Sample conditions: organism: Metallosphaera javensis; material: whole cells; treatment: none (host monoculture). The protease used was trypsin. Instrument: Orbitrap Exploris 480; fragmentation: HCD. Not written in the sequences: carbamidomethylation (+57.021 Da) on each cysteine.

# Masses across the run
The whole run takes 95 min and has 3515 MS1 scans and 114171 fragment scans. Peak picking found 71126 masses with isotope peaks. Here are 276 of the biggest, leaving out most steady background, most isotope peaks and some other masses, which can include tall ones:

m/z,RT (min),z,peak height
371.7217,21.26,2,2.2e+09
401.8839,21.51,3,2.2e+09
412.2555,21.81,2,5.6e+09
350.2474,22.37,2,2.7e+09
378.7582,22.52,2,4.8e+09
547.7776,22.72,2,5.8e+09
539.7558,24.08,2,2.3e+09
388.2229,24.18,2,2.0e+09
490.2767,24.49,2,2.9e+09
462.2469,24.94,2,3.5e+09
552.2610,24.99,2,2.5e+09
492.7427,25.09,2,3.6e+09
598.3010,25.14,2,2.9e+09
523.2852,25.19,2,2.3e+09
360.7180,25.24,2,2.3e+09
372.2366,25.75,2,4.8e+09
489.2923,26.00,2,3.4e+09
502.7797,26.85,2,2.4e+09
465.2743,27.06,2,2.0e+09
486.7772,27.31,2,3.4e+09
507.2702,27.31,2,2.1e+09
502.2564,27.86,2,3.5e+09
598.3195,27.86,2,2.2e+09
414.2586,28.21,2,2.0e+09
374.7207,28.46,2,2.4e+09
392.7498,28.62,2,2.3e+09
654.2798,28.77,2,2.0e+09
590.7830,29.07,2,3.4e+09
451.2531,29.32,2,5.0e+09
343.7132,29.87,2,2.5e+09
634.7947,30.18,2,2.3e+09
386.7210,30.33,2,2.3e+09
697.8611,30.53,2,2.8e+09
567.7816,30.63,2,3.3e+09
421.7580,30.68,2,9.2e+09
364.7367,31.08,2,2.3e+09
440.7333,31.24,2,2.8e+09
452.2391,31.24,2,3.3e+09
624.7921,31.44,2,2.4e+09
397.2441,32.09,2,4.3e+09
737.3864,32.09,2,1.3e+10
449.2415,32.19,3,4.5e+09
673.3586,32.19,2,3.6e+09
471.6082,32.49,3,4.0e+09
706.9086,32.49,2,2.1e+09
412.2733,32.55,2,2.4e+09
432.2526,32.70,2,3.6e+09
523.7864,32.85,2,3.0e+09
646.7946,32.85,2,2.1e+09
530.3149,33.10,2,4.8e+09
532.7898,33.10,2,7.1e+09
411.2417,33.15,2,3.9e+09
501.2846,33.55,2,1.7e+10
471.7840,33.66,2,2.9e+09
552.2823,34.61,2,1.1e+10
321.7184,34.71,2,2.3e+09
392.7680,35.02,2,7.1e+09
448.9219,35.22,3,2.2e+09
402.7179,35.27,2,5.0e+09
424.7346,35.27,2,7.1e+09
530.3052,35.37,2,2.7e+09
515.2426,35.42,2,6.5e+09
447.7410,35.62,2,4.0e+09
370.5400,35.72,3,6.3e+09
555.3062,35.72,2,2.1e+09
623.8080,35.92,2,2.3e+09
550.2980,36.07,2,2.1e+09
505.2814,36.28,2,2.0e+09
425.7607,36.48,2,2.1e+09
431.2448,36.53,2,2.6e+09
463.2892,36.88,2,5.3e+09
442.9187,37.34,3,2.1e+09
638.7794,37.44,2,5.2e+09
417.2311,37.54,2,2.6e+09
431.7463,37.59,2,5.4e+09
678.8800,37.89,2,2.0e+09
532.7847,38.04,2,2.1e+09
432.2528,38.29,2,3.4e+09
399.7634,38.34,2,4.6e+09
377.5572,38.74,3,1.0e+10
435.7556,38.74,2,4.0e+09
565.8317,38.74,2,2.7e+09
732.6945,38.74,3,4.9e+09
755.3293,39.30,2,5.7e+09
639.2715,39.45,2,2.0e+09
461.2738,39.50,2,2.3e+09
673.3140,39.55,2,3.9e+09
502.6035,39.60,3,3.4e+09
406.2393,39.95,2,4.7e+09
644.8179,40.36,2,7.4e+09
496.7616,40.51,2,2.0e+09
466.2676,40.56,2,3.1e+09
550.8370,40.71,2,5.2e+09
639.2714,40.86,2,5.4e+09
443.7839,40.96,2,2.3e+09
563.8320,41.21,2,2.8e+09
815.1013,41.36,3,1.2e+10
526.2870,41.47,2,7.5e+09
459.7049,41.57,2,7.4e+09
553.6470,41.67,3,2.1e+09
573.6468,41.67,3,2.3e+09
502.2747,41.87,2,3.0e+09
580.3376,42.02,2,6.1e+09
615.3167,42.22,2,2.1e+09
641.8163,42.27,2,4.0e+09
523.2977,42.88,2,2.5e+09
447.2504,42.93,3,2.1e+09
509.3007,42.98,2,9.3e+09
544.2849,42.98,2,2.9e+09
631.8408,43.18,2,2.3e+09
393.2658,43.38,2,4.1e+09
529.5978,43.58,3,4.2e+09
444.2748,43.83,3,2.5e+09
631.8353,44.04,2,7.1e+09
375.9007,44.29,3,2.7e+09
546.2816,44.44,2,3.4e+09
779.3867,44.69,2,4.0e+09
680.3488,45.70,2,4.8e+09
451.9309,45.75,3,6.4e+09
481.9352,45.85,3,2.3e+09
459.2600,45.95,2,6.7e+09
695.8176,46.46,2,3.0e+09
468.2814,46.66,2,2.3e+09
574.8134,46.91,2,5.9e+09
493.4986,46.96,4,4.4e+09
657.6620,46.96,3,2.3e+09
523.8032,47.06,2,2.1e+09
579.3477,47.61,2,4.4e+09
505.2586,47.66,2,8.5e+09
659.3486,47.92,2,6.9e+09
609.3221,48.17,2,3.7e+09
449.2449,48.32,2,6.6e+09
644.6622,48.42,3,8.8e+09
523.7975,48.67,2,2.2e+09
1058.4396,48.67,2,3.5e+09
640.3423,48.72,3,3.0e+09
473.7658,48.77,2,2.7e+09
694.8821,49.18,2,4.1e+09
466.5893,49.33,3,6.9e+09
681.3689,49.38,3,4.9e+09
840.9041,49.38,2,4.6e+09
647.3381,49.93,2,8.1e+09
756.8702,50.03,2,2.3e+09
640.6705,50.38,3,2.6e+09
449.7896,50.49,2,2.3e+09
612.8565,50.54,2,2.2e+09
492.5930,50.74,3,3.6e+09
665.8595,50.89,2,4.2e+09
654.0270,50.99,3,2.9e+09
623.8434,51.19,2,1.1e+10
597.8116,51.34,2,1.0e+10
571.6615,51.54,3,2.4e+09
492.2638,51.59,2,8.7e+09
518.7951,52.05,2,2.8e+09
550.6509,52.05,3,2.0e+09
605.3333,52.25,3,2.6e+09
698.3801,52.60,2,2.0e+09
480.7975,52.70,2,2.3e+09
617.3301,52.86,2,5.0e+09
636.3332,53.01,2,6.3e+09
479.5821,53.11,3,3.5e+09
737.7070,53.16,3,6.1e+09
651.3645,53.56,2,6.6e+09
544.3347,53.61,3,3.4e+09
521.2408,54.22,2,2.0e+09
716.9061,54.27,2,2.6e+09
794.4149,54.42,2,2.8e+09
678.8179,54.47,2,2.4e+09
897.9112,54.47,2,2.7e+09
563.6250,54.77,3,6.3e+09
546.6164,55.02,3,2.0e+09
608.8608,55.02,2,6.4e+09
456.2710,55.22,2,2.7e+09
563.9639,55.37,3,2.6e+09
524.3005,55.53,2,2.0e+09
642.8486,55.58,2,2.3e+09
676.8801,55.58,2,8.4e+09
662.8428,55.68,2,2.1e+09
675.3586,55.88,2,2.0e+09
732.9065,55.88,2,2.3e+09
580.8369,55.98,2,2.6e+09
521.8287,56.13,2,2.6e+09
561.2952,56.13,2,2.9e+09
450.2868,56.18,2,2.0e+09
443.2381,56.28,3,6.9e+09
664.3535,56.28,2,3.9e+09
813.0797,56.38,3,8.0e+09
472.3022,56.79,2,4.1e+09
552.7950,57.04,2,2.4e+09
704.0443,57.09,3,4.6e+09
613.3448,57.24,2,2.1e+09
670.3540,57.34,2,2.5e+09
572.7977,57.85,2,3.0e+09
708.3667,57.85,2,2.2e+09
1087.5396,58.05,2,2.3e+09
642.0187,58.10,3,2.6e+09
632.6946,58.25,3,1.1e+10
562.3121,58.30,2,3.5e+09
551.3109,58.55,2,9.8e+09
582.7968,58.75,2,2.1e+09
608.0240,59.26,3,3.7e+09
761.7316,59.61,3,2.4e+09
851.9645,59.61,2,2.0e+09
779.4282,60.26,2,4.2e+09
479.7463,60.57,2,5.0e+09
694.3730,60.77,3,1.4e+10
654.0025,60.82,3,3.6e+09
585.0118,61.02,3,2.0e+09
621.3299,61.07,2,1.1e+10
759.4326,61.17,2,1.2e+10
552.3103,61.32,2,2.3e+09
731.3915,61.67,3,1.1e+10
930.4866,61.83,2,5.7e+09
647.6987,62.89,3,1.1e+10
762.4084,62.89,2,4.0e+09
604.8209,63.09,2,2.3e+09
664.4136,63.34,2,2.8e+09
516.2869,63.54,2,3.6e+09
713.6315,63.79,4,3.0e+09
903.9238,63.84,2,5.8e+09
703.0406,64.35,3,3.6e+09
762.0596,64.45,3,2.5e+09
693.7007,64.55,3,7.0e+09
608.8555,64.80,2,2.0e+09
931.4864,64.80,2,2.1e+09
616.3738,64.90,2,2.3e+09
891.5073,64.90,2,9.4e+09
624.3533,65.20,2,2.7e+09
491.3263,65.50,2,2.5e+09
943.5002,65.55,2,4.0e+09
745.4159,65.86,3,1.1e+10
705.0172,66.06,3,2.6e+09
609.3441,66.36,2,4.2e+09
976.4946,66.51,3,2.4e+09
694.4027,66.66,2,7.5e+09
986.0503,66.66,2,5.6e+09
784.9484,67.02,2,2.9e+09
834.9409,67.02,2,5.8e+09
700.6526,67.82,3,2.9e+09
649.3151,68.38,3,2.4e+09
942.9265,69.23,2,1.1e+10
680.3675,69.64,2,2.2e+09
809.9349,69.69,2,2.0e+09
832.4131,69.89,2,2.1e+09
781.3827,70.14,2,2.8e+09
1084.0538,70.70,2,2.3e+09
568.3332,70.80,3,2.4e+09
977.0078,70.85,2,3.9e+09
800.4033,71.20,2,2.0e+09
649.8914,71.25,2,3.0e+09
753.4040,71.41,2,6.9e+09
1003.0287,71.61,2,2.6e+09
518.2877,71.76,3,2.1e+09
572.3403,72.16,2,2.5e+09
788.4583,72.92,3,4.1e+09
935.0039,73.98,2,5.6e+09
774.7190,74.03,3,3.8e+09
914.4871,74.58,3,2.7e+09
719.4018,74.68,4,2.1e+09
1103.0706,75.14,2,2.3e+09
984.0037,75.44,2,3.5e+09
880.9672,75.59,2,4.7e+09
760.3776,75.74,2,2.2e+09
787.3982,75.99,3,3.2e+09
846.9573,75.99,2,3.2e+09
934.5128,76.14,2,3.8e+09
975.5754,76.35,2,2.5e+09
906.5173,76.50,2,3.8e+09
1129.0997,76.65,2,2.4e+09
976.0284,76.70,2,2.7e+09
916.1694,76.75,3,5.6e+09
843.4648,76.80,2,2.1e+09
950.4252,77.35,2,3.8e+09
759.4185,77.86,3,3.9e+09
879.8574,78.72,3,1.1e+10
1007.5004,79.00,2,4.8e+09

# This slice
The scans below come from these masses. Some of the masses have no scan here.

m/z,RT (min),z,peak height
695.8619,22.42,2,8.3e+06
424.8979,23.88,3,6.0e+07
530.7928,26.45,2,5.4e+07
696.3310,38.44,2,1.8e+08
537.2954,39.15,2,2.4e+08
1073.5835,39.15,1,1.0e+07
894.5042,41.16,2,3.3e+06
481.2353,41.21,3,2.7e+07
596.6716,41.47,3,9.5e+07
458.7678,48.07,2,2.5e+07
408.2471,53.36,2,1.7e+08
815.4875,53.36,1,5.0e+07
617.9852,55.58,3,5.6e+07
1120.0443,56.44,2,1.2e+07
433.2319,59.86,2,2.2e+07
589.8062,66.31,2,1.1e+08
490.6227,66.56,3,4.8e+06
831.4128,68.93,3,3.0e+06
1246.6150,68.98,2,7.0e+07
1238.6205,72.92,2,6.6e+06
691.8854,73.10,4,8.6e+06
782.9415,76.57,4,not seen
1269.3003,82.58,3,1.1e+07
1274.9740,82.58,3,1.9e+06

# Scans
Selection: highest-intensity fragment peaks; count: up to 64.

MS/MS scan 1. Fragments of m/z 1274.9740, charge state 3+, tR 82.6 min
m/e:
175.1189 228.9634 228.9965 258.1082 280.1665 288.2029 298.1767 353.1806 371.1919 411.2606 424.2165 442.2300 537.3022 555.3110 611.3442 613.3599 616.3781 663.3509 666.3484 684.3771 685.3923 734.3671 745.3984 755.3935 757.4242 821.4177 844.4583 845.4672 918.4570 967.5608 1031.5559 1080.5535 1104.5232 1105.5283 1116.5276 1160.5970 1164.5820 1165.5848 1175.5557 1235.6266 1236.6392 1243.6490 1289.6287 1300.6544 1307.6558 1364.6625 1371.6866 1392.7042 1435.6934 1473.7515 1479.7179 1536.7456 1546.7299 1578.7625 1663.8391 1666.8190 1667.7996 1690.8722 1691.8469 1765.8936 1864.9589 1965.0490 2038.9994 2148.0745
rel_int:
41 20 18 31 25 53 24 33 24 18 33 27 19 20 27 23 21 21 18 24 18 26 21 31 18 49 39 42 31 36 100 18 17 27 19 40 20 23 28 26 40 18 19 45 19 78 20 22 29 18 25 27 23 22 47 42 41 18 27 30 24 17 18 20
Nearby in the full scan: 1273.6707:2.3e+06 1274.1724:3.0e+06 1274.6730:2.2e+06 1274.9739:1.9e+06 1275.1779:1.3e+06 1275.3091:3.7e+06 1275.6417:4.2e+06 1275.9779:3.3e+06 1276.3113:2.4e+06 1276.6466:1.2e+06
Candidates, best first:
* EQLAIEAYADALEEIPSILAETAGMEPISTLM(ox)DLR selected as M+3 (confidence 85%)
Peak labels:
y1	175.1189
b2	258.1082
internal-IPS-18	280.1665
y2	288.2029
internal-IPS	298.1767
b3-18	353.1806
b3	371.1919
internal-IPSI	411.2606
b4-18	424.2165
b4	442.2300
b5-18	537.3022
b5	555.3110
internal-PSILAE	611.3442
y5	663.3509
b6-18	666.3484
b7	755.3935
b8	918.4570
b10	1104.5232
b10 M+1	1105.5283
b11	1175.5557
b14	1546.7299

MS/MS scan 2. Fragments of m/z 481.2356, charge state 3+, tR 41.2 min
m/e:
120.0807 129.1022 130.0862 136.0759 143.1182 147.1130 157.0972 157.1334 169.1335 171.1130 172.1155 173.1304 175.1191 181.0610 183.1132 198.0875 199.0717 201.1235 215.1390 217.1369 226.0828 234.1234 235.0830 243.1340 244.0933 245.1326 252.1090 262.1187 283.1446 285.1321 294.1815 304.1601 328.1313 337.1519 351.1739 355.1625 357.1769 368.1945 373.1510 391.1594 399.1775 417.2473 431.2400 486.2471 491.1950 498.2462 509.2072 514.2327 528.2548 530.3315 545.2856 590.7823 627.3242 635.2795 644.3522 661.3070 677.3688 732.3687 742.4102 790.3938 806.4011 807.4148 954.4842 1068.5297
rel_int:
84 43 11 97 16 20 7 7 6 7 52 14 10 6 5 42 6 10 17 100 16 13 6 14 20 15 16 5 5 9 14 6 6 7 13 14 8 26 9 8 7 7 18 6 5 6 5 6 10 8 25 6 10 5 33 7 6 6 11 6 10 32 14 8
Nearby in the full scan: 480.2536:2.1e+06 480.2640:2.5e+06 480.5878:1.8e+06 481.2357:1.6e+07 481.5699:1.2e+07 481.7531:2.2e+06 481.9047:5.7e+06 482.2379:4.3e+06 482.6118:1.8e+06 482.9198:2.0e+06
Candidates, best first:
* MIENFYVNHFK (confidence 99%)
Peak labels:
imm. F	120.0807
y1-18	129.1022
y1-17	130.0862
imm. Y	136.0759
y1	147.1130
internal-IE-28	215.1390
a2	217.1369
internal-EN-18	226.0828
internal-NF-28	234.1234
internal-IE	243.1340
internal-EN	244.0933
b2	245.1326
internal-NH	252.1090
internal-NF	262.1187
y2	294.1815
internal-IEN	357.1769
internal-ENF-18	373.1510
internal-ENF	391.1594
internal-NHF	399.1775
y3	431.2400
internal-VNHF	498.2462
y4-17	528.2548
y4	545.2856
y5-17	627.3242
y5	644.3522
y6-17	790.3938
y6	807.4148
y7	954.4842
y8	1068.5297

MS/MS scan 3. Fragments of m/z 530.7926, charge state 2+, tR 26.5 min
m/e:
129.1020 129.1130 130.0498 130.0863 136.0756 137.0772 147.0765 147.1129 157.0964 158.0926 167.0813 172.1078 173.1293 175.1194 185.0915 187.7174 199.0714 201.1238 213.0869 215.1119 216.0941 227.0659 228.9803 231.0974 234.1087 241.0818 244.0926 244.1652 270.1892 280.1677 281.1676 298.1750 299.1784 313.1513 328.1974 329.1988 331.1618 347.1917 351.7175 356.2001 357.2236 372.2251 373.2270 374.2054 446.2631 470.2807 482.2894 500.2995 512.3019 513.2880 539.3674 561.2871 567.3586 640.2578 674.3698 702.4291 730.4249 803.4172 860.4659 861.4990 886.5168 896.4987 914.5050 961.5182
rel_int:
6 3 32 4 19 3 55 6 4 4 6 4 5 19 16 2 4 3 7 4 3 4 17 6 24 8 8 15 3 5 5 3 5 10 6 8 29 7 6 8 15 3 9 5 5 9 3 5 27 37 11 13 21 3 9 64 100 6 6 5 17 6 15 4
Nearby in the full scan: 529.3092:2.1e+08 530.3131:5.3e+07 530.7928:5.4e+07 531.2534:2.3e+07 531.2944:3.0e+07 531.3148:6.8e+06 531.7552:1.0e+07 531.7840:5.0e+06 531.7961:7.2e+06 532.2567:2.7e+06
Candidates, best first:
* VTRPLYPSQ (confidence 99%)
Peak labels:
imm. R	129.1130
y1-17	130.0498
imm. Y	136.0756
imm. Y M+1	137.0772
y1	147.0765
internal-PS-28	157.0964
internal-PS-18	167.0813
a2	173.1293
internal-PS	185.0915
b2	201.1238
y2-18	216.0941
y2	234.1087
y3-18	313.1513
y3	331.1618
b3	357.2236
internal-PLY	374.2054
a5	539.3674
b5	567.3586
a6	702.4291
b6	730.4249
y7	860.4659
a8	886.5168
b8-18	896.4987
b8	914.5050
y8	961.5182

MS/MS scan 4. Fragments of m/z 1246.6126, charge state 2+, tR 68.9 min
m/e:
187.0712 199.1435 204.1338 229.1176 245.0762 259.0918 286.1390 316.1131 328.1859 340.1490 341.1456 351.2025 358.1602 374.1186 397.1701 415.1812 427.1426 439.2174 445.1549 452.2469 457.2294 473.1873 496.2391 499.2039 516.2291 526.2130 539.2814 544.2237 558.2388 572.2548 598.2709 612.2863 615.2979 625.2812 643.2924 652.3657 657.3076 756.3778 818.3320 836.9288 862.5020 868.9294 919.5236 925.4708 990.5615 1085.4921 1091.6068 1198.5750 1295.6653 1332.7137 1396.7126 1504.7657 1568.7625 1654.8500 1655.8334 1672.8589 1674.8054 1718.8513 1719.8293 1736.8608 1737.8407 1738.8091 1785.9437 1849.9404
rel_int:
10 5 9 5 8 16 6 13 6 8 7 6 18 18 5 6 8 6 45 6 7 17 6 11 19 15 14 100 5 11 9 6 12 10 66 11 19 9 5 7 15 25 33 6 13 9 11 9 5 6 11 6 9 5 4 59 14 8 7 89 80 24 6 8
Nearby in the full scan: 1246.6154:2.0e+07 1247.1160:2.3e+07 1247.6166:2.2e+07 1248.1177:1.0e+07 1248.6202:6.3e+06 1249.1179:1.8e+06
Candidates, best first:
* ADEEVVIPAGDTGM(ox)TAGPILSTFGK (confidence 99%)
Peak labels:
b2	187.0712
internal-VV	199.1435
y2	204.1338
internal-EV	229.1176
internal-DE	245.0762
internal-EE	259.0918
b3	316.1131
internal-EVV	328.1859
internal-EEV-18	340.1490
internal-PAGD	341.1456
y3	351.2025
internal-EEV	358.1602
internal-DEE	374.1186
b4-18	427.1426
b4	445.1549
y4	452.2469
internal-EEVV	457.2294
internal-DEEV	473.1873
a5	516.2291
b5-18	526.2130
y5	539.2814
b5	544.2237
a6	615.2979
b6-18	625.2812
b6	643.2924
y6	652.3657
b7	756.3778
y18-64(2+)	836.9288
y8	862.5020
y18(2+)	868.9294
y9	919.5236
y19(2+)	925.4708
y10	990.5615
y11	1091.6068
y13	1295.6653
y14-64	1332.7137
y14	1396.7126
y16-64	1504.7657
y16	1568.7625
y18-64	1672.8589
y18-18	1718.8513
y18-17	1719.8293
y18	1736.8608
y19-64	1785.9437
y19	1849.9404

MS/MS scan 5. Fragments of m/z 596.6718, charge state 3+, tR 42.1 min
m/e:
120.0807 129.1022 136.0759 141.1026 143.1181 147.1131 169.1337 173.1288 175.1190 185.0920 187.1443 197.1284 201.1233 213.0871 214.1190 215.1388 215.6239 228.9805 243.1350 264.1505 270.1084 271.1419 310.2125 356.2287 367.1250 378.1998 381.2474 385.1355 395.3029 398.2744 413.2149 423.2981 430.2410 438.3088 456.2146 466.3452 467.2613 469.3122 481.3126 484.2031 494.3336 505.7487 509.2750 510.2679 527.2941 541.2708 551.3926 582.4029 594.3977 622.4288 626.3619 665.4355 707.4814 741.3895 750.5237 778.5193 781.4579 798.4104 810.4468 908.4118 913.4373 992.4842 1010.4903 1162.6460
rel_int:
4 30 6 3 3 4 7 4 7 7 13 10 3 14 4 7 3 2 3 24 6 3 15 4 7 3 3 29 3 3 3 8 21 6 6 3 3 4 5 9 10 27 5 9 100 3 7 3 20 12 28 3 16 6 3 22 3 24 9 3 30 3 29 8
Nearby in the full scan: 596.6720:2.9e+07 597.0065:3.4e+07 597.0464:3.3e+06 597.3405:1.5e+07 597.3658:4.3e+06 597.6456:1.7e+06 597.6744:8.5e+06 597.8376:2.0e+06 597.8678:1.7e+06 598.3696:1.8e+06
Candidates, best first:
* GVKPVLLAPDGDVPPGTR (confidence 99%)
Peak labels:
a2	129.1022
internal-PV-28	169.1337
y1	175.1190
internal-PD-28	185.0920
internal-PV	197.1284
internal-PD	213.0871
y4(2+)	215.6239
y5(2+)	264.1505
internal-PDG	270.1084
internal-PVL	310.2125
b8-17(2+)	381.2474
internal-PDGD	385.1355
y4-17	413.2149
internal-PVLL	423.2981
y4	430.2410
internal-KPVL	438.3088
b5	481.3126
internal-PDGDV	484.2031
internal-PVLLA	494.3336
y10(2+)	505.7487
y5-17	510.2679
y5	527.2941
y11(2+)	541.2708
b6	594.3977
y6	626.3619
b7	707.4814
y7	741.3895
a8	750.5237
b8	778.5193
y8	798.4104
y9	913.4373
y10-18	992.4842
y10	1010.4903
b12	1162.6460

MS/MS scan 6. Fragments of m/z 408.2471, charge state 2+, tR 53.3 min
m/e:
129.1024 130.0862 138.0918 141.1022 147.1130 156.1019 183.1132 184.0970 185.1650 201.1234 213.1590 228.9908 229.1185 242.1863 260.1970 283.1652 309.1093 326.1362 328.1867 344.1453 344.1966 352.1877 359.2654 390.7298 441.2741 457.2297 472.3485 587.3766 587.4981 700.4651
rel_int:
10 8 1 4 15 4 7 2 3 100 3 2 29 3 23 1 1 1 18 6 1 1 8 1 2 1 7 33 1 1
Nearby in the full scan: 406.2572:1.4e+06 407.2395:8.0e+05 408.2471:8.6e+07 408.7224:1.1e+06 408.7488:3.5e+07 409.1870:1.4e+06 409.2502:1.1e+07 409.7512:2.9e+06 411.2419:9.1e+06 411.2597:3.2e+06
Candidates, best first:
* DLDLVLK (confidence 98%)
Peak labels:
y1-18	129.1024
y1-17	130.0862
y1	147.1130
internal-LV-28	185.1650
a2	201.1234
internal-LV	213.1590
b2	229.1185
y2-18	242.1863
y2	260.1970
b3-18	326.1362
internal-DLV	328.1867
b3	344.1453
y3	359.2654
internal-LDLV	441.2741
b4	457.2297
y4	472.3485
y5	587.3766
y6	700.4651

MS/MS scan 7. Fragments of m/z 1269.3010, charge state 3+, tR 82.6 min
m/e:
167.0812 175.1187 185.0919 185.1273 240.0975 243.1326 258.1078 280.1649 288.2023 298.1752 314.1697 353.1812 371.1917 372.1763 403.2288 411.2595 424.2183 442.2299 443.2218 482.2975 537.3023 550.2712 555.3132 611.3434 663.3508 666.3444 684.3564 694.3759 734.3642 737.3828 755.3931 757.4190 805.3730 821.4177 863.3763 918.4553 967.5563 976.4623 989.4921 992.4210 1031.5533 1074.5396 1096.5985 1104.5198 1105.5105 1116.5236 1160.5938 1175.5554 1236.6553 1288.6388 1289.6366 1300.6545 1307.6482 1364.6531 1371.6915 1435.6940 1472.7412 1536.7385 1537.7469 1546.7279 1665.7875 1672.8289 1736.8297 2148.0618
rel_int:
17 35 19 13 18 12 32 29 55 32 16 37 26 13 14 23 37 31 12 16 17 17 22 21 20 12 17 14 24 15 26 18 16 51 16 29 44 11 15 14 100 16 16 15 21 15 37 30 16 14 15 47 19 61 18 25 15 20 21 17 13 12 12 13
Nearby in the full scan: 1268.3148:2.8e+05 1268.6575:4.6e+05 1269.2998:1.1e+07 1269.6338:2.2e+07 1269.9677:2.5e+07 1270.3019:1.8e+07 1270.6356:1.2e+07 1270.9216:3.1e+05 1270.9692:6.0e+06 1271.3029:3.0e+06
Candidates, best first:
* EQLAIEAYADALEEIPSILAETAGMEPISTLMDLR selected as M+2 (confidence 90%)
Peak labels:
y1	175.1187
b2-18	240.0975
b2	258.1078
internal-IPS-18	280.1649
y2	288.2023
internal-IPS	298.1752
internal-AIE	314.1697
b3-18	353.1812
b3	371.1917
internal-LEE	372.1763
y3	403.2288
internal-IPSI	411.2595
b4-18	424.2183
b4	442.2299
internal-PSILA	482.2975
b5-18	537.3023
b5	555.3132
internal-PSILAE	611.3434
b6-18	666.3444
b6	684.3564
b7-18	737.3828
b7	755.3931
b8	918.4553
b9	989.4921
b10	1104.5198
b11	1175.5554
b12	1288.6388
b12 M+1	1289.6366
b14	1546.7279
y31-18(2+)	1672.8289

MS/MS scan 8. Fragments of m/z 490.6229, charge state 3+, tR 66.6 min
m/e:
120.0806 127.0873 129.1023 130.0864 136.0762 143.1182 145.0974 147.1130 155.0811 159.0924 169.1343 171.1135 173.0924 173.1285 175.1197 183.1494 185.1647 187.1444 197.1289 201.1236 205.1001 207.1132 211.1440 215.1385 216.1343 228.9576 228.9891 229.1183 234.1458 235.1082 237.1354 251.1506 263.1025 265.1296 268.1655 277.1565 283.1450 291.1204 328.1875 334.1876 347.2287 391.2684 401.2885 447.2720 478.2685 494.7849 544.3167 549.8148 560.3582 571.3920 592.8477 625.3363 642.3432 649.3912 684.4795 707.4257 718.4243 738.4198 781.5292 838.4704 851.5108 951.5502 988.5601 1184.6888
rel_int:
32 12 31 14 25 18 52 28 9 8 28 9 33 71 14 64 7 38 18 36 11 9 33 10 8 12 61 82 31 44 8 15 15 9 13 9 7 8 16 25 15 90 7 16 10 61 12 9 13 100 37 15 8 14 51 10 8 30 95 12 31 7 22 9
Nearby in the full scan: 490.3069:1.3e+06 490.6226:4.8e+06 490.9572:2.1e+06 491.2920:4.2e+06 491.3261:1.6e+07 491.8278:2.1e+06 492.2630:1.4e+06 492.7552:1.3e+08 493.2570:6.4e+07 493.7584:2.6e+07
Candidates, best first:
* ATLPVHLIFMLSK (confidence 99%)
Peak labels:
imm. F	120.0806
y1-18	129.1023
y1-17	130.0864
a2	145.0974
y1	147.1130
b2-18	155.0811
b2	173.0924
y2-18	216.1343
y2	234.1458
b3-18	268.1655
internal-PVH	334.1876
y3	347.2287
internal-LPVH	447.2720
y4	478.2685
y8(2+)	494.7849
y9(2+)	544.3167
internal-PVHLI	560.3582
y10(2+)	592.8477
y5	625.3363
y11(2+)	649.3912
internal-PVHLIF	707.4257
y6	738.4198
y7	851.5108
y8	988.5601
y10	1184.6888

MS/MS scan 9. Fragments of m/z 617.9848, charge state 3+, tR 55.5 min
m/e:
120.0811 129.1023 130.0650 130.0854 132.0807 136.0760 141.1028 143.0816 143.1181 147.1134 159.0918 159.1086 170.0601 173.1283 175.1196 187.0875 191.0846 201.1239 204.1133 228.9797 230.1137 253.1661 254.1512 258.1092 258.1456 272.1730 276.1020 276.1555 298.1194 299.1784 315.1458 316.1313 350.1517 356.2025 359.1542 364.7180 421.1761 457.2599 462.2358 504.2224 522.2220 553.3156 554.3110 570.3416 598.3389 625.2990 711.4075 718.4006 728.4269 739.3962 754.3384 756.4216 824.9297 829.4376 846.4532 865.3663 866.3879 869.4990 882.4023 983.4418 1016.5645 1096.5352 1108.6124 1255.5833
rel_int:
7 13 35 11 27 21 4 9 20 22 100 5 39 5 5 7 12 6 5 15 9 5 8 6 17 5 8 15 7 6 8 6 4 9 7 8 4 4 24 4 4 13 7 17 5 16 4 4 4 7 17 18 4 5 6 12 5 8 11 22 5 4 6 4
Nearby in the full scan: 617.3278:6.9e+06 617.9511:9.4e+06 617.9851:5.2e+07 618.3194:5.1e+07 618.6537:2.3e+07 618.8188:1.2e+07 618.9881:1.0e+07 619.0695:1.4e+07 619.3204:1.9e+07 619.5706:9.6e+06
Candidates, best first:
* WQK(me)LWLTQEYWEK (confidence 90%)
Peak labels:
y1-18	129.1023
y1-17	130.0854
imm. Y	136.0760
y1	147.1134
imm. W	159.0918
internal-TQ	230.1137
internal-QE	258.1092
y2-18	258.1456
y2	276.1555
b2-17	298.1194
b2	315.1458
internal-WE	316.1313
internal-YW	350.1517
internal-TQE	359.1542
internal-QEY	421.1761
b3	457.2599
y3	462.2358
internal-TQEY	522.2220
b4-17	553.3156
b4	570.3416
y4	625.2990
a5	728.4269
b5-17	739.3962
y5	754.3384
b5	756.4216
y12-17(2+)	824.9297
y6-17	865.3663
b6	869.4990
y6	882.4023
y7	983.4418
y8	1096.5352

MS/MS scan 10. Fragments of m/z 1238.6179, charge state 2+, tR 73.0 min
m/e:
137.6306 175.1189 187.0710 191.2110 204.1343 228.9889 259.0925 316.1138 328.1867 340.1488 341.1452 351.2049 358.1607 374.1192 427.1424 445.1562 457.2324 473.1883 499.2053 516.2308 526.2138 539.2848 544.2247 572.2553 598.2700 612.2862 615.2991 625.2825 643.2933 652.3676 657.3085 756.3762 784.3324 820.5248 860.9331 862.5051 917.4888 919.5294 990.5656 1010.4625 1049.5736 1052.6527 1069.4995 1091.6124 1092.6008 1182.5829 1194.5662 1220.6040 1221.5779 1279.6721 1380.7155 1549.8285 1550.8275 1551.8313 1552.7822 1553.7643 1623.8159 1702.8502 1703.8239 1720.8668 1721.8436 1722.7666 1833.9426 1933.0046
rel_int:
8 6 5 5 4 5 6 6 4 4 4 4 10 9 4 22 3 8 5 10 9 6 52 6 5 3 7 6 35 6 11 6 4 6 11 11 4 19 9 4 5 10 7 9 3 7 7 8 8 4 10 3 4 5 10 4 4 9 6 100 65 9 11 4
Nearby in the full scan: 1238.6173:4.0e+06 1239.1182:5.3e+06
Against scan 4, the neutral mass is about 15.99 Da lighter. The peaks in common include scan 4's y2, y3, y5, y6, y8, y9, y10 and y11. Moved by the same mass, divided by the ion's charge: scan 4's y13 to 1279.6721, y14 to 1380.7155, y16 to 1552.7822, y18 to 1720.8668, y18(2+) to 860.9331.
Candidates, best first:
* ADEEVVIPAGDTGMTAGPILSTFGK (confidence 99%)
Peak labels:
b2	187.0710
y2	204.1343
internal-EE	259.0925
b3	316.1138
internal-EVV	328.1867
internal-EEV-18	340.1488
internal-PAGD	341.1452
y3	351.2049
internal-EEV	358.1607
internal-DEE	374.1192
b4-18	427.1424
b4	445.1562
internal-EEVV	457.2324
internal-DEEV	473.1883
a5	516.2308
b5-18	526.2138
y5	539.2848
b5	544.2247
a6	615.2991
b6-18	625.2825
b6	643.2933
y6	652.3676
b7	756.3762
y18(2+)	860.9331
y8	862.5051
y19(2+)	917.4888
y9	919.5294
y10	990.5656
y11	1091.6124
y13	1279.6721
y14	1380.7155
y16	1552.7822
y17	1623.8159
y18-18	1702.8502
y18-17	1703.8239
y18	1720.8668
y19	1833.9426
y20	1933.0046

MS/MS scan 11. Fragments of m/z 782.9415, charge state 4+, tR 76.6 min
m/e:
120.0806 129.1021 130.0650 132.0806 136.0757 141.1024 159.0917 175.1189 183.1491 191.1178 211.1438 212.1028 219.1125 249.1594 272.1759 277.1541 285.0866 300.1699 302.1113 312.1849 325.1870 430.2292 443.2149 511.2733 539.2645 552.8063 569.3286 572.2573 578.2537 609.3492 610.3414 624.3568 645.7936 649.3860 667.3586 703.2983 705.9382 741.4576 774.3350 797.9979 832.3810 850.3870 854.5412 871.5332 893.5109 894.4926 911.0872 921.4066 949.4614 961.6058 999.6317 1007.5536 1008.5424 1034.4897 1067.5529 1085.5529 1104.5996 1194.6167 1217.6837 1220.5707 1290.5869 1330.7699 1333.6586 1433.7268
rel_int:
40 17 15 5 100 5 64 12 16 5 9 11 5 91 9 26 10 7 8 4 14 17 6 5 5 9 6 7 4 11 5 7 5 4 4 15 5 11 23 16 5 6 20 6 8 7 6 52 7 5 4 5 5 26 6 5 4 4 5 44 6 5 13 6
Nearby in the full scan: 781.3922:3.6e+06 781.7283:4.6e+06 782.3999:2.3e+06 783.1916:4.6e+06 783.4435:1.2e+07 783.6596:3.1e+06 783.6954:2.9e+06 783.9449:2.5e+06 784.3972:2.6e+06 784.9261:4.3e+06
Candidates, best first:
* NYKEDLSVEETILLALNALKVTLKPGEK (confidence 90%)
Peak labels:
y1-18	129.1021
imm. Y	136.0757
y4	430.2292
b11-18(2+)	645.7936
y13(2+)	705.9382
y14(2+)	741.4576
y15(2+)	797.9979
b7-18	832.3810
b7	850.3870
y16(2+)	854.5412
y8	871.5332
y17(2+)	911.0872
b8	949.4614
y18(2+)	961.6058
b11-18	1290.5869
Probably mixed in: YIWDPITEKPLNPNLIWIFAMEMHR, charge 4, m/z 782.65; its peaks: y1 175.1189, b2 277.1541, y3 443.2149, y4 572.2573, y5 703.2983, y6 774.3350, y7 921.4066, y8 1034.4897, y9 1220.5707, y10 1333.6586

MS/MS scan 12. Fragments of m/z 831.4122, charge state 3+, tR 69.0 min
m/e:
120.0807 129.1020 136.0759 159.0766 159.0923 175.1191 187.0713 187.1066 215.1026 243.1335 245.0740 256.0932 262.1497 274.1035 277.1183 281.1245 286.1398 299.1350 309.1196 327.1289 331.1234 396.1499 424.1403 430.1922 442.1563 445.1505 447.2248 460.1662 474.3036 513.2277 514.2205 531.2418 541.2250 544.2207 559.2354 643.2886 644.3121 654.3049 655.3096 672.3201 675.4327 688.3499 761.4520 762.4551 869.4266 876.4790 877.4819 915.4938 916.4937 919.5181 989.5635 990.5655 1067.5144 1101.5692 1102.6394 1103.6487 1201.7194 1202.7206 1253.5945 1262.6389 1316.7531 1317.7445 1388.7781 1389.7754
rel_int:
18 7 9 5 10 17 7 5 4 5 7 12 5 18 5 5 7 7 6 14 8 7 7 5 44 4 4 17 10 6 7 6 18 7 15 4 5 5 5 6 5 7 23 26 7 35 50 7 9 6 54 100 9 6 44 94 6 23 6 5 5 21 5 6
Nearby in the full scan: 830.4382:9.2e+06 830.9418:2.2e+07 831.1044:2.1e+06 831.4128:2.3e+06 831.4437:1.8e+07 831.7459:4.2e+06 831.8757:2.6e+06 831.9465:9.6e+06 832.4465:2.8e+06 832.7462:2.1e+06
Same neutral mass as scan 4, at another charge and at about the same time. The peaks in common include that scan's b2, b4, b5, b6, y9 and y10.
Candidates, best first:
* ADEEVVIPAGDTGM(ox)TAGPILSTFGK (confidence 90%)
Peak labels:
imm. F	120.0807
y1-18	129.1020
a2	159.0766
b2	187.0713
y2-17	187.1066
b4	445.1505
b5	544.2207
b6	643.2886
y9	919.5181
y10	990.5655

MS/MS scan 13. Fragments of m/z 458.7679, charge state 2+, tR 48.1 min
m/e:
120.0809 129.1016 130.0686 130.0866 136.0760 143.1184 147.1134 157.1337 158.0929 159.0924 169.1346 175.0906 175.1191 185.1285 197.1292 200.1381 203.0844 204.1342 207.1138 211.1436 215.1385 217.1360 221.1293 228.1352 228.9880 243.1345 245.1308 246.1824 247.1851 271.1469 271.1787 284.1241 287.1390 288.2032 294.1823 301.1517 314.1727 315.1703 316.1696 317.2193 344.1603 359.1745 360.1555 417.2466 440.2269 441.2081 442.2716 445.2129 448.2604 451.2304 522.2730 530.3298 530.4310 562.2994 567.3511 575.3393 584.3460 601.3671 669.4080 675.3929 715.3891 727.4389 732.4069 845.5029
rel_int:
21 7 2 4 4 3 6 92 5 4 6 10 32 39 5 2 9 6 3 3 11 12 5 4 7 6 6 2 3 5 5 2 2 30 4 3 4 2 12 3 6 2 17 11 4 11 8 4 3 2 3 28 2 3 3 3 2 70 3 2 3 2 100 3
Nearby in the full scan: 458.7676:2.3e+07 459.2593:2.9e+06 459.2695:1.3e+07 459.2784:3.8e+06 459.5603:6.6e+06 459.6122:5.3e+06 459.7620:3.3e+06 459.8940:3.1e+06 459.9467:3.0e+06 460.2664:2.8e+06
Candidates, best first:
* ALMALEIR (confidence 99%)
Peak labels:
a2	157.1337
y1-17	158.0929
internal-MA-28	175.0906
y1	175.1191
b2	185.1285
internal-MA	203.0844
internal-LE-28	215.1385
internal-LM-28	217.1360
internal-LE	243.1345
internal-LM	245.1308
y2-17	271.1787
y2	288.2032
internal-ALE	314.1727
b3	316.1696
y3	417.2466
internal-MALE	445.2129
y4	530.3298
y5-17	584.3460
y5	601.3671
y6	732.4069

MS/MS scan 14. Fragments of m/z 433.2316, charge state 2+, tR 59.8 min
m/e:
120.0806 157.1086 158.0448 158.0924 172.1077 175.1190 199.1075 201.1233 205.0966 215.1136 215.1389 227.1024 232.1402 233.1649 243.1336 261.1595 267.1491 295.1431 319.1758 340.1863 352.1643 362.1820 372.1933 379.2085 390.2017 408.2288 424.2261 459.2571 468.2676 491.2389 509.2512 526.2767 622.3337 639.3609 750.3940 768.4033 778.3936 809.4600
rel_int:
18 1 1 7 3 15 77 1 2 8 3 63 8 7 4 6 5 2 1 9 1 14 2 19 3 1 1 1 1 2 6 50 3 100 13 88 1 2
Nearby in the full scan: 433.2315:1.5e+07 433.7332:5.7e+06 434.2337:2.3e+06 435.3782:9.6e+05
Candidates, best first:
* PELFFGR (confidence 99%)
Peak labels:
imm. F	120.0806
y1-18	157.1086
y1-17	158.0924
y1	175.1190
a2	199.1075
internal-FG	205.0966
y2-17	215.1136
internal-EL-28	215.1389
b2	227.1024
y2	232.1402
internal-LF-28	233.1649
internal-EL	243.1336
internal-LF	261.1595
internal-FF-28	267.1491
internal-FF	295.1431
b3	340.1863
internal-FFG	352.1643
y3-17	362.1820
internal-ELF-18	372.1933
y3	379.2085
internal-ELF	390.2017
internal-LFF	408.2288
precursor-18(2+)	424.2261
y4-17	509.2512
y4	526.2767
y5-17	622.3337
y5	639.3609
y6-18	750.3940
y6	768.4033

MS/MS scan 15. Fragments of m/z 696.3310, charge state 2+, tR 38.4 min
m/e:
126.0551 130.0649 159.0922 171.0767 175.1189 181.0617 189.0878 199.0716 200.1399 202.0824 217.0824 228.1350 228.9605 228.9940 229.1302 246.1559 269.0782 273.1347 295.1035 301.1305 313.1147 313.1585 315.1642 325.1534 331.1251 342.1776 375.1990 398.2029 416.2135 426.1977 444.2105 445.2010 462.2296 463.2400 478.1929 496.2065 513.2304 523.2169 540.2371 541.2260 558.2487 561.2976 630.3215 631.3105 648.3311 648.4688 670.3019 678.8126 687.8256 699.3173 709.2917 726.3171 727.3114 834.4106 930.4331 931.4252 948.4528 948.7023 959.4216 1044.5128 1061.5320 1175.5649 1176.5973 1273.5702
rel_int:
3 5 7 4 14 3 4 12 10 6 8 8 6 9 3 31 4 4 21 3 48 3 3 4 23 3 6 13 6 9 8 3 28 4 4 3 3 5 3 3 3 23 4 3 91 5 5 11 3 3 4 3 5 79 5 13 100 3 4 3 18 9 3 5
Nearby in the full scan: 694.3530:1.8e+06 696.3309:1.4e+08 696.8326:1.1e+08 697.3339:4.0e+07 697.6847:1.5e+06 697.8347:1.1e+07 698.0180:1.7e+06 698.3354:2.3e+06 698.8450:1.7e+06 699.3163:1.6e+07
Candidates, best first:
* ESNLNWSVSEAR (confidence 99%)
Peak labels:
imm. W	159.0922
y1	175.1189
a2	189.0878
b2-18	199.0716
internal-NL-28	200.1399
internal-SN	202.0824
b2	217.0824
internal-NL	228.1350
y2-17	229.1302
y2	246.1559
internal-NW-28	273.1347
internal-NW	301.1305
b3-18	313.1147
internal-SNL	315.1642
b3	331.1251
internal-NLN	342.1776
y3	375.1990
a4	416.2135
b4-18	426.1977
b4	444.2105
y4-17	445.2010
y4	462.2296
b5-18	540.2371
b5-17	541.2260
b5	558.2487
y5	561.2976
y6-18	630.3215
y6-17	631.3105
y6	648.3311
precursor-17(2+)	687.8256
b6-18	726.3171
b6-17	727.3114
y7	834.4106
b8	930.4331
y8-17	931.4252
y8	948.4528
y9-17	1044.5128
y9	1061.5320

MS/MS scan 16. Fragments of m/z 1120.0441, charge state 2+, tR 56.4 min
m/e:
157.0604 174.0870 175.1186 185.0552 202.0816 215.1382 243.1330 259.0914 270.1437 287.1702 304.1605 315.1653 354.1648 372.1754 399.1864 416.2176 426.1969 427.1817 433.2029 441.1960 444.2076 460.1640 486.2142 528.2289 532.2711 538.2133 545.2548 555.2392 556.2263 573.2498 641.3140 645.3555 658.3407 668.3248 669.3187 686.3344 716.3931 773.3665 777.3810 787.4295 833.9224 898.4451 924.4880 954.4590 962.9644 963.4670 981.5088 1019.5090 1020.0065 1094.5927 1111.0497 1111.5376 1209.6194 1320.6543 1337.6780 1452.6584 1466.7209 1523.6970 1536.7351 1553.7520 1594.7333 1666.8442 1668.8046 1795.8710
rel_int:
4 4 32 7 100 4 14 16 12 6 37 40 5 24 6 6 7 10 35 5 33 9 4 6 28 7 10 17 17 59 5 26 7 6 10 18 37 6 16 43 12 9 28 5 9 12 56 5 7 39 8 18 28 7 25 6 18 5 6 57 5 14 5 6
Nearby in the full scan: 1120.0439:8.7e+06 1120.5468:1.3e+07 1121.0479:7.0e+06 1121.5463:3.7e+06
Candidates, best first:
* SNIEEISEQDLGHAALVEER (confidence 99%)
Peak labels:
a2	174.0870
y1	175.1186
b2-17	185.0552
b2	202.0816
internal-IE-28	215.1382
internal-IE	243.1330
internal-EE	259.0914
a3	287.1702
y2	304.1605
b3	315.1653
internal-IEE-18	354.1648
internal-IEE	372.1754
b4-18	426.1969
b4-17	427.1817
y3	433.2029
b4	444.2076
internal-SEQD	460.1640
y4	532.2711
a5	545.2548
b5-18	555.2392
b5-17	556.2263
b5	573.2498
y5	645.3555
a6	658.3407
b6-18	668.3248
b6	686.3344
y6	716.3931
b7	773.3665
y14(2+)	777.3810
y7	787.4295
y15(2+)	833.9224
y16(2+)	898.4451
y8	924.4880
y17-17(2+)	954.4590
y17(2+)	962.9644
y17(2+) M+1	963.4670
y9	981.5088
y18(2+)	1019.5090
y18(2+) M+1	1020.0065
y10	1094.5927
precursor-17(2+)	1111.5376
y11	1209.6194
y12-17	1320.6543
y12	1337.6780
b13	1452.6584
y13	1466.7209
b14	1523.6970
y14-17	1536.7351
y14	1553.7520
b15	1594.7333
y15	1666.8442
y16	1795.8710

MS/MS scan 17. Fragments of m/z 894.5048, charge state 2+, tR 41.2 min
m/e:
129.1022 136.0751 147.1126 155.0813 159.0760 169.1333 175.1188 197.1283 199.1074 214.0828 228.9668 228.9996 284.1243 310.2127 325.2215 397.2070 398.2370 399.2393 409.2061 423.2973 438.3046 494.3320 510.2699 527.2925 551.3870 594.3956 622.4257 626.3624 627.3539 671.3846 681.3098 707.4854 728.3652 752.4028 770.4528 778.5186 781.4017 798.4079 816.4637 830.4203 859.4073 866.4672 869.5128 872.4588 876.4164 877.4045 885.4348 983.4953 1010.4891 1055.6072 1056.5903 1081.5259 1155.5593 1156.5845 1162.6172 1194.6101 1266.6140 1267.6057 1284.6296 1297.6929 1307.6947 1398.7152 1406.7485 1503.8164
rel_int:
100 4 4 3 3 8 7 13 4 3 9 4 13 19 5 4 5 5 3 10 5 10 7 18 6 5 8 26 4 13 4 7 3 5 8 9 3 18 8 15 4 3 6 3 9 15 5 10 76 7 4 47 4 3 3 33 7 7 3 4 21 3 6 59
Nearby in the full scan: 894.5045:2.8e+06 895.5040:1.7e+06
Same neutral mass as scan 5, at another charge. Recurring here: that scan's b6, b7, b8, y1, y5, y6, y8 and y10.
Candidates, best first:
* GVKPVLLAPDGDVPPGTR (confidence 99%)
Peak labels:
a2	129.1022
internal-PG	155.0813
internal-GT	159.0760
internal-PV-28	169.1333
y1	175.1188
internal-PV	197.1283
internal-APD	284.1243
internal-PVL	310.2127
internal-VKP	325.2215
internal-LAPD	397.2070
internal-DVPP	409.2061
internal-PVLL	423.2973
internal-KPVL	438.3046
internal-PVLLA	494.3320
y5-17	510.2699
y5	527.2925
b6	594.3956
y6	626.3624
b7	707.4854
b8	778.5186
y8	798.4079
y16(2+)	816.4637
y10	1010.4891
y11	1081.5259
y12	1194.6101
y13	1307.6947
y15	1503.8164

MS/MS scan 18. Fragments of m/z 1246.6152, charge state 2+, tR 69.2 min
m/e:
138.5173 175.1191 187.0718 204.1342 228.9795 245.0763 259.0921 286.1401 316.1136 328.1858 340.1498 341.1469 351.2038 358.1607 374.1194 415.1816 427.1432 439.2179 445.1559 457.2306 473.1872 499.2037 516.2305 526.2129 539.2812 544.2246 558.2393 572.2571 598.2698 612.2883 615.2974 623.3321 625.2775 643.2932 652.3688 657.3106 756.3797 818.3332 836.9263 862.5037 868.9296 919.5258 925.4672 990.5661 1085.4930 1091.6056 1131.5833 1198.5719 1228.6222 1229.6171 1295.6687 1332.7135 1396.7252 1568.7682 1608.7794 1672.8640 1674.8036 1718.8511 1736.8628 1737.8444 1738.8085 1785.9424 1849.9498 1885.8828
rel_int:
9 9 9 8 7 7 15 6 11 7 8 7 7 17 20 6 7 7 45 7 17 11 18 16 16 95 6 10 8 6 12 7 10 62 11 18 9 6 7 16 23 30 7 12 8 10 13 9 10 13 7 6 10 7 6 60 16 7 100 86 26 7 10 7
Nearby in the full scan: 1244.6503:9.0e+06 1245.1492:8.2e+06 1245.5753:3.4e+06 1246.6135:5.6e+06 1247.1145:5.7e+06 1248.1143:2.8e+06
Same neutral mass as scan 12, in a different charge state and at about the same time. Recurring here: that scan's b2, b4, b5, b6, y9 and y10.
Candidates, best first:
* ADEEVVIPAGDTGM(ox)TAGPILSTFGK (confidence 99%)
Peak labels:
b2	187.0718
y2	204.1342
internal-DE	245.0763
internal-EE	259.0921
b3	316.1136
internal-EVV	328.1858
internal-EEV-18	340.1498
internal-PAGD	341.1469
y3	351.2038
internal-EEV	358.1607
internal-DEE	374.1194
b4-18	427.1432
b4	445.1559
internal-EEVV	457.2306
internal-DEEV	473.1872
a5	516.2305
b5-18	526.2129
y5	539.2812
b5	544.2246
a6	615.2974
b6-18	625.2775
b6	643.2932
y6	652.3688
b7	756.3797
y18-64(2+)	836.9263
y8	862.5037
y18(2+)	868.9296
y9	919.5258
y19(2+)	925.4672
y10	990.5661
y11	1091.6056
y13	1295.6687
y14-64	1332.7135
y14	1396.7252
y16	1568.7682
y18-64	1672.8640
y18-18	1718.8511
y18	1736.8628
y19-64	1785.9424
y19	1849.9498

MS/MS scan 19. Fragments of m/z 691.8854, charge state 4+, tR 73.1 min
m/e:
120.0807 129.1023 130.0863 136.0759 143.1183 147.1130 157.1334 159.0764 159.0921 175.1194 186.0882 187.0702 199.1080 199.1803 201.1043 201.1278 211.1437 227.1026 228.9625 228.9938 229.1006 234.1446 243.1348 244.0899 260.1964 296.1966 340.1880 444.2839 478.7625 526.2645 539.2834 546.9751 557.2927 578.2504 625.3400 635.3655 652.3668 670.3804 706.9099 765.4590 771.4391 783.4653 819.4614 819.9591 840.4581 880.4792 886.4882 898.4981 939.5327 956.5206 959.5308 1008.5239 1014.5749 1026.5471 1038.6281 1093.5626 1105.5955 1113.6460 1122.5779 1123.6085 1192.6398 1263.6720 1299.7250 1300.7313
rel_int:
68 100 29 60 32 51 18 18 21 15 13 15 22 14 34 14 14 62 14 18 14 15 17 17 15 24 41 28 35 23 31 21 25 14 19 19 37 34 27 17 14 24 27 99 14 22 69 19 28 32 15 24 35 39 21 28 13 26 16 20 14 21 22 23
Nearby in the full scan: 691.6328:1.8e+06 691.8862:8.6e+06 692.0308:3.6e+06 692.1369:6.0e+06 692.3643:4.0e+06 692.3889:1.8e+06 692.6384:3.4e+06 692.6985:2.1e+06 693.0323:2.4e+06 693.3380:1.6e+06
Candidates, best first: no reliable match
Some peaks fit a peptide that may have been co-isolated: EGEKILIDAGVPEIWVKPLLEEASK, charge 4, m/z 691.64; its peaks: y1 147.1130, b2 187.0702, y2 234.1446, b5 557.2927, b6 670.3804, b7 783.4653, y8 886.4882, b10 1026.5471, y10 1113.6460, y11 1299.7250

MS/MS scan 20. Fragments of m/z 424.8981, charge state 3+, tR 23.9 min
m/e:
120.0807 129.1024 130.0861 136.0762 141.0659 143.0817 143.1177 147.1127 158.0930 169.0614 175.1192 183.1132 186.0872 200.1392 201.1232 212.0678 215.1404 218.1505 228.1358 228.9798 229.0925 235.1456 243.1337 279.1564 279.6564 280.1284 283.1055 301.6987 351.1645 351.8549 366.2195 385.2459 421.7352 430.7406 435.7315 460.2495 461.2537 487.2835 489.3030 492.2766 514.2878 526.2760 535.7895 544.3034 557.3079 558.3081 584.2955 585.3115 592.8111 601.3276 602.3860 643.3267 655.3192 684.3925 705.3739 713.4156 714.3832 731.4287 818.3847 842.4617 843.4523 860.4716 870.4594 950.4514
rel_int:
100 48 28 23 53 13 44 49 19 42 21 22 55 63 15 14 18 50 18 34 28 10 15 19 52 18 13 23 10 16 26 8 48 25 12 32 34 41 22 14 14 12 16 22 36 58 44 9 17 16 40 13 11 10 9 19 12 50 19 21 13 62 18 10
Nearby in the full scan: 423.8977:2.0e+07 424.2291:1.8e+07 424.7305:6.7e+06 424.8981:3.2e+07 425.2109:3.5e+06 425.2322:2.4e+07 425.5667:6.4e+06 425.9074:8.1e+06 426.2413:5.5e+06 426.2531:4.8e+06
Candidates, best first: no peptide assigned

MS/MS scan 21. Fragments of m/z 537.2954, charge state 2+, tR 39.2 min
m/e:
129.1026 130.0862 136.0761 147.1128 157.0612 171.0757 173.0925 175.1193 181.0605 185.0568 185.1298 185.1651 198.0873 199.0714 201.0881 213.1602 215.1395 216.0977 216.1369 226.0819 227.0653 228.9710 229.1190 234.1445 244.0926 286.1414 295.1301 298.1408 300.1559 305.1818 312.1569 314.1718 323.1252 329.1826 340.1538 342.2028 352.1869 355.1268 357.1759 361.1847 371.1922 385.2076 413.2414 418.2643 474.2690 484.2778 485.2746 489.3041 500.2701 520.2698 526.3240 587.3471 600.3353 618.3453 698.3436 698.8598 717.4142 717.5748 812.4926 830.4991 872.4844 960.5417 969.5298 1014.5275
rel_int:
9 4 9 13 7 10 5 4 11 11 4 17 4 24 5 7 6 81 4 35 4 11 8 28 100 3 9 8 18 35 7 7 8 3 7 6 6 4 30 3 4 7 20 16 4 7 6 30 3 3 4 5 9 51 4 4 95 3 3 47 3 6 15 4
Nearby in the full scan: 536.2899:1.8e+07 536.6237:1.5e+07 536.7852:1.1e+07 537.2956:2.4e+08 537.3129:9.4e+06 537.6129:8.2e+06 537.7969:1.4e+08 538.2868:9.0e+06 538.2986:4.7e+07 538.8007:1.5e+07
Candidates, best first:
* NEIVEALASK (confidence 99%)
Peak labels:
y1-18	129.1026
y1-17	130.0862
y1	147.1128
internal-EA-28	173.0925
internal-AL	185.1298
internal-IV-28	185.1651
internal-EA	201.0881
internal-IV	213.1602
a2	216.0977
y2-18	216.1369
b2-18	226.0819
b2-17	227.0653
internal-VE	229.1190
y2	234.1445
b2	244.0926
internal-VEA	300.1559
y3	305.1818
internal-EAL	314.1718
a3	329.1826
b3-17	340.1538
internal-EIV	342.2028
b3	357.1759
internal-EALA	385.2076
internal-IVEA	413.2414
y4	418.2643
y5	489.3041
y6-18	600.3353
y6	618.3453
y7	717.4142
y8-18	812.4926
y8	830.4991

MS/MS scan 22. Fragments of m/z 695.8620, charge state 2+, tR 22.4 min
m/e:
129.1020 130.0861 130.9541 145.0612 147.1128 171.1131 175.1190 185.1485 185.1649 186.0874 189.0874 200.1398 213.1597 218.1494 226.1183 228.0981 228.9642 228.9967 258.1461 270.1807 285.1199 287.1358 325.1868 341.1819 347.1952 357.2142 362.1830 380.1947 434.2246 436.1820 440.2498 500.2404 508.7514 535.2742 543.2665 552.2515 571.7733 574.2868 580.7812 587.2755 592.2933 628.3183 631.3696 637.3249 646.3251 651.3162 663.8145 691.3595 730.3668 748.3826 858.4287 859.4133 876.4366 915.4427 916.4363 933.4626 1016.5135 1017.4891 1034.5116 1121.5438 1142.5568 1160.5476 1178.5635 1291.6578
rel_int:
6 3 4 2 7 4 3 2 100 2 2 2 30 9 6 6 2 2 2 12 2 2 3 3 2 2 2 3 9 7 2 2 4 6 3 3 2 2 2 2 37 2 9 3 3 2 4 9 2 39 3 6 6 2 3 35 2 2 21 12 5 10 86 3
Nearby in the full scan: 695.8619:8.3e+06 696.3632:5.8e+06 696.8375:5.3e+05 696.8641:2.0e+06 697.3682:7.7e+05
Candidates, best first:
* VIGSTGQGVGTSEAK (confidence 99%)
Peak labels:
y1-18	129.1020
y1-17	130.0861
internal-GS	145.0612
y1	147.1128
internal-IG	171.1131
a2	185.1649
internal-GQ	186.0874
internal-ST	189.0874
y2-18	200.1398
b2	213.1597
y2	218.1494
internal-IGS	258.1461
b3	270.1807
internal-TGQ	287.1358
y3	347.1952
b4	357.2142
y4	434.2246
b5-18	440.2498
y11-18(2+)	508.7514
y5	535.2742
y6-18	574.2868
y13-18(2+)	580.7812
y6	592.2933
y14-18(2+)	637.3249
y14(2+)	646.3251
y7	691.3595
y8-18	730.3668
y8	748.3826
y9-18	858.4287
y9-17	859.4133
y9	876.4366
y10-17	916.4363
y10	933.4626
y11-17	1017.4891
y11	1034.5116
y12	1121.5438
y13-18	1160.5476
y13	1178.5635
y14	1291.6578

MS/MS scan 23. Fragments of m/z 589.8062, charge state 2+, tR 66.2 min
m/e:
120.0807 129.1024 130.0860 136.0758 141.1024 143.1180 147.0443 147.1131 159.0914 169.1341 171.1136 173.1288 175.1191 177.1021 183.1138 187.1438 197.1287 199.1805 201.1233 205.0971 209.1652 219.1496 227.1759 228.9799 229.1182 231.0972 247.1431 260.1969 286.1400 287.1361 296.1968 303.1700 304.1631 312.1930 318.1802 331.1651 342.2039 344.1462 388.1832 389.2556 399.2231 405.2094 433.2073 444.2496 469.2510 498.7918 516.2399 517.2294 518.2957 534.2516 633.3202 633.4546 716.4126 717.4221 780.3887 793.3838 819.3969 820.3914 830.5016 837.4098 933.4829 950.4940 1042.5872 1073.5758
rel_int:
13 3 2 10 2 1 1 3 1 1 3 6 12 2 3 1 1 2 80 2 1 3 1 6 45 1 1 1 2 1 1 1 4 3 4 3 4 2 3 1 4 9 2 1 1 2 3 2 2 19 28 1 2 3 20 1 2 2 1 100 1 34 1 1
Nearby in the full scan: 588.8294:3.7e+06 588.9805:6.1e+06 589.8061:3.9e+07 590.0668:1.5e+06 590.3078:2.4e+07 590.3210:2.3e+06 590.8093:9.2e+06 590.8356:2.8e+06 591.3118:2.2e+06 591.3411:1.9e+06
Candidates, best first:
* DLLGFVETER (confidence 99%)
Peak labels:
imm. F	120.0807
internal-LG-28	143.1180
internal-LG	171.1136
y1	175.1191
internal-GF-28	177.1021
internal-LL-28	199.1805
a2	201.1233
internal-GF	205.0971
internal-FV-28	219.1496
internal-LL	227.1759
b2	229.1182
internal-ET	231.0972
internal-FV	247.1431
y2-17	287.1361
y2	304.1631
internal-LGF	318.1802
b3	342.2039
y3-17	388.1832
b4	399.2231
y3	405.2094
internal-GFVE	433.2073
y4-18	516.2399
y4-17	517.2294
y4	534.2516
y5	633.3202
y6	780.3887
y7-18	819.3969
y7-17	820.3914
y7	837.4098
y8	950.4940

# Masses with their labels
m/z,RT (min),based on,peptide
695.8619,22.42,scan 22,VIGSTGQGVGTSEAK
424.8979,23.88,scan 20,unassigned
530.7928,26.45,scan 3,VTRPLYPSQ
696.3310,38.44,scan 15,ESNLNWSVSEAR
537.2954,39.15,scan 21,NEIVEALASK
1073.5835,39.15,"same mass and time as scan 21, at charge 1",NEIVEALASK
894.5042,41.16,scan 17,GVKPVLLAPDGDVPPGTR
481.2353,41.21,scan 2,MIENFYVNHFK
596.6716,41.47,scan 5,GVKPVLLAPDGDVPPGTR
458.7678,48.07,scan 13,ALMALEIR
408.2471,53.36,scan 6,DLDLVLK
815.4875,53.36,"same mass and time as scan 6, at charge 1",DLDLVLK
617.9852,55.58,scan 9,WQK(me)LWLTQEYWEK
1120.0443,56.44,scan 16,SNIEEISEQDLGHAALVEER
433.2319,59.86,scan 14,PELFFGR
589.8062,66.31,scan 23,DLLGFVETER
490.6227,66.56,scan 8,ATLPVHLIFMLSK
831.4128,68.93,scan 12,ADEEVVIPAGDTGM(ox)TAGPILSTFGK
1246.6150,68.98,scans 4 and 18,ADEEVVIPAGDTGM(ox)TAGPILSTFGK
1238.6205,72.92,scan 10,ADEEVVIPAGDTGMTAGPILSTFGK
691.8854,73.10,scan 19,unassigned
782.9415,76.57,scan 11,NYKEDLSVEETILLALNALKVTLKPGEK
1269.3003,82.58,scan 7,EQLAIEAYADALEEIPSILAETAGMEPISTLMDLR selected as M+2
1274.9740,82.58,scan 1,EQLAIEAYADALEEIPSILAETAGMEPISTLM(ox)DLR selected as M+3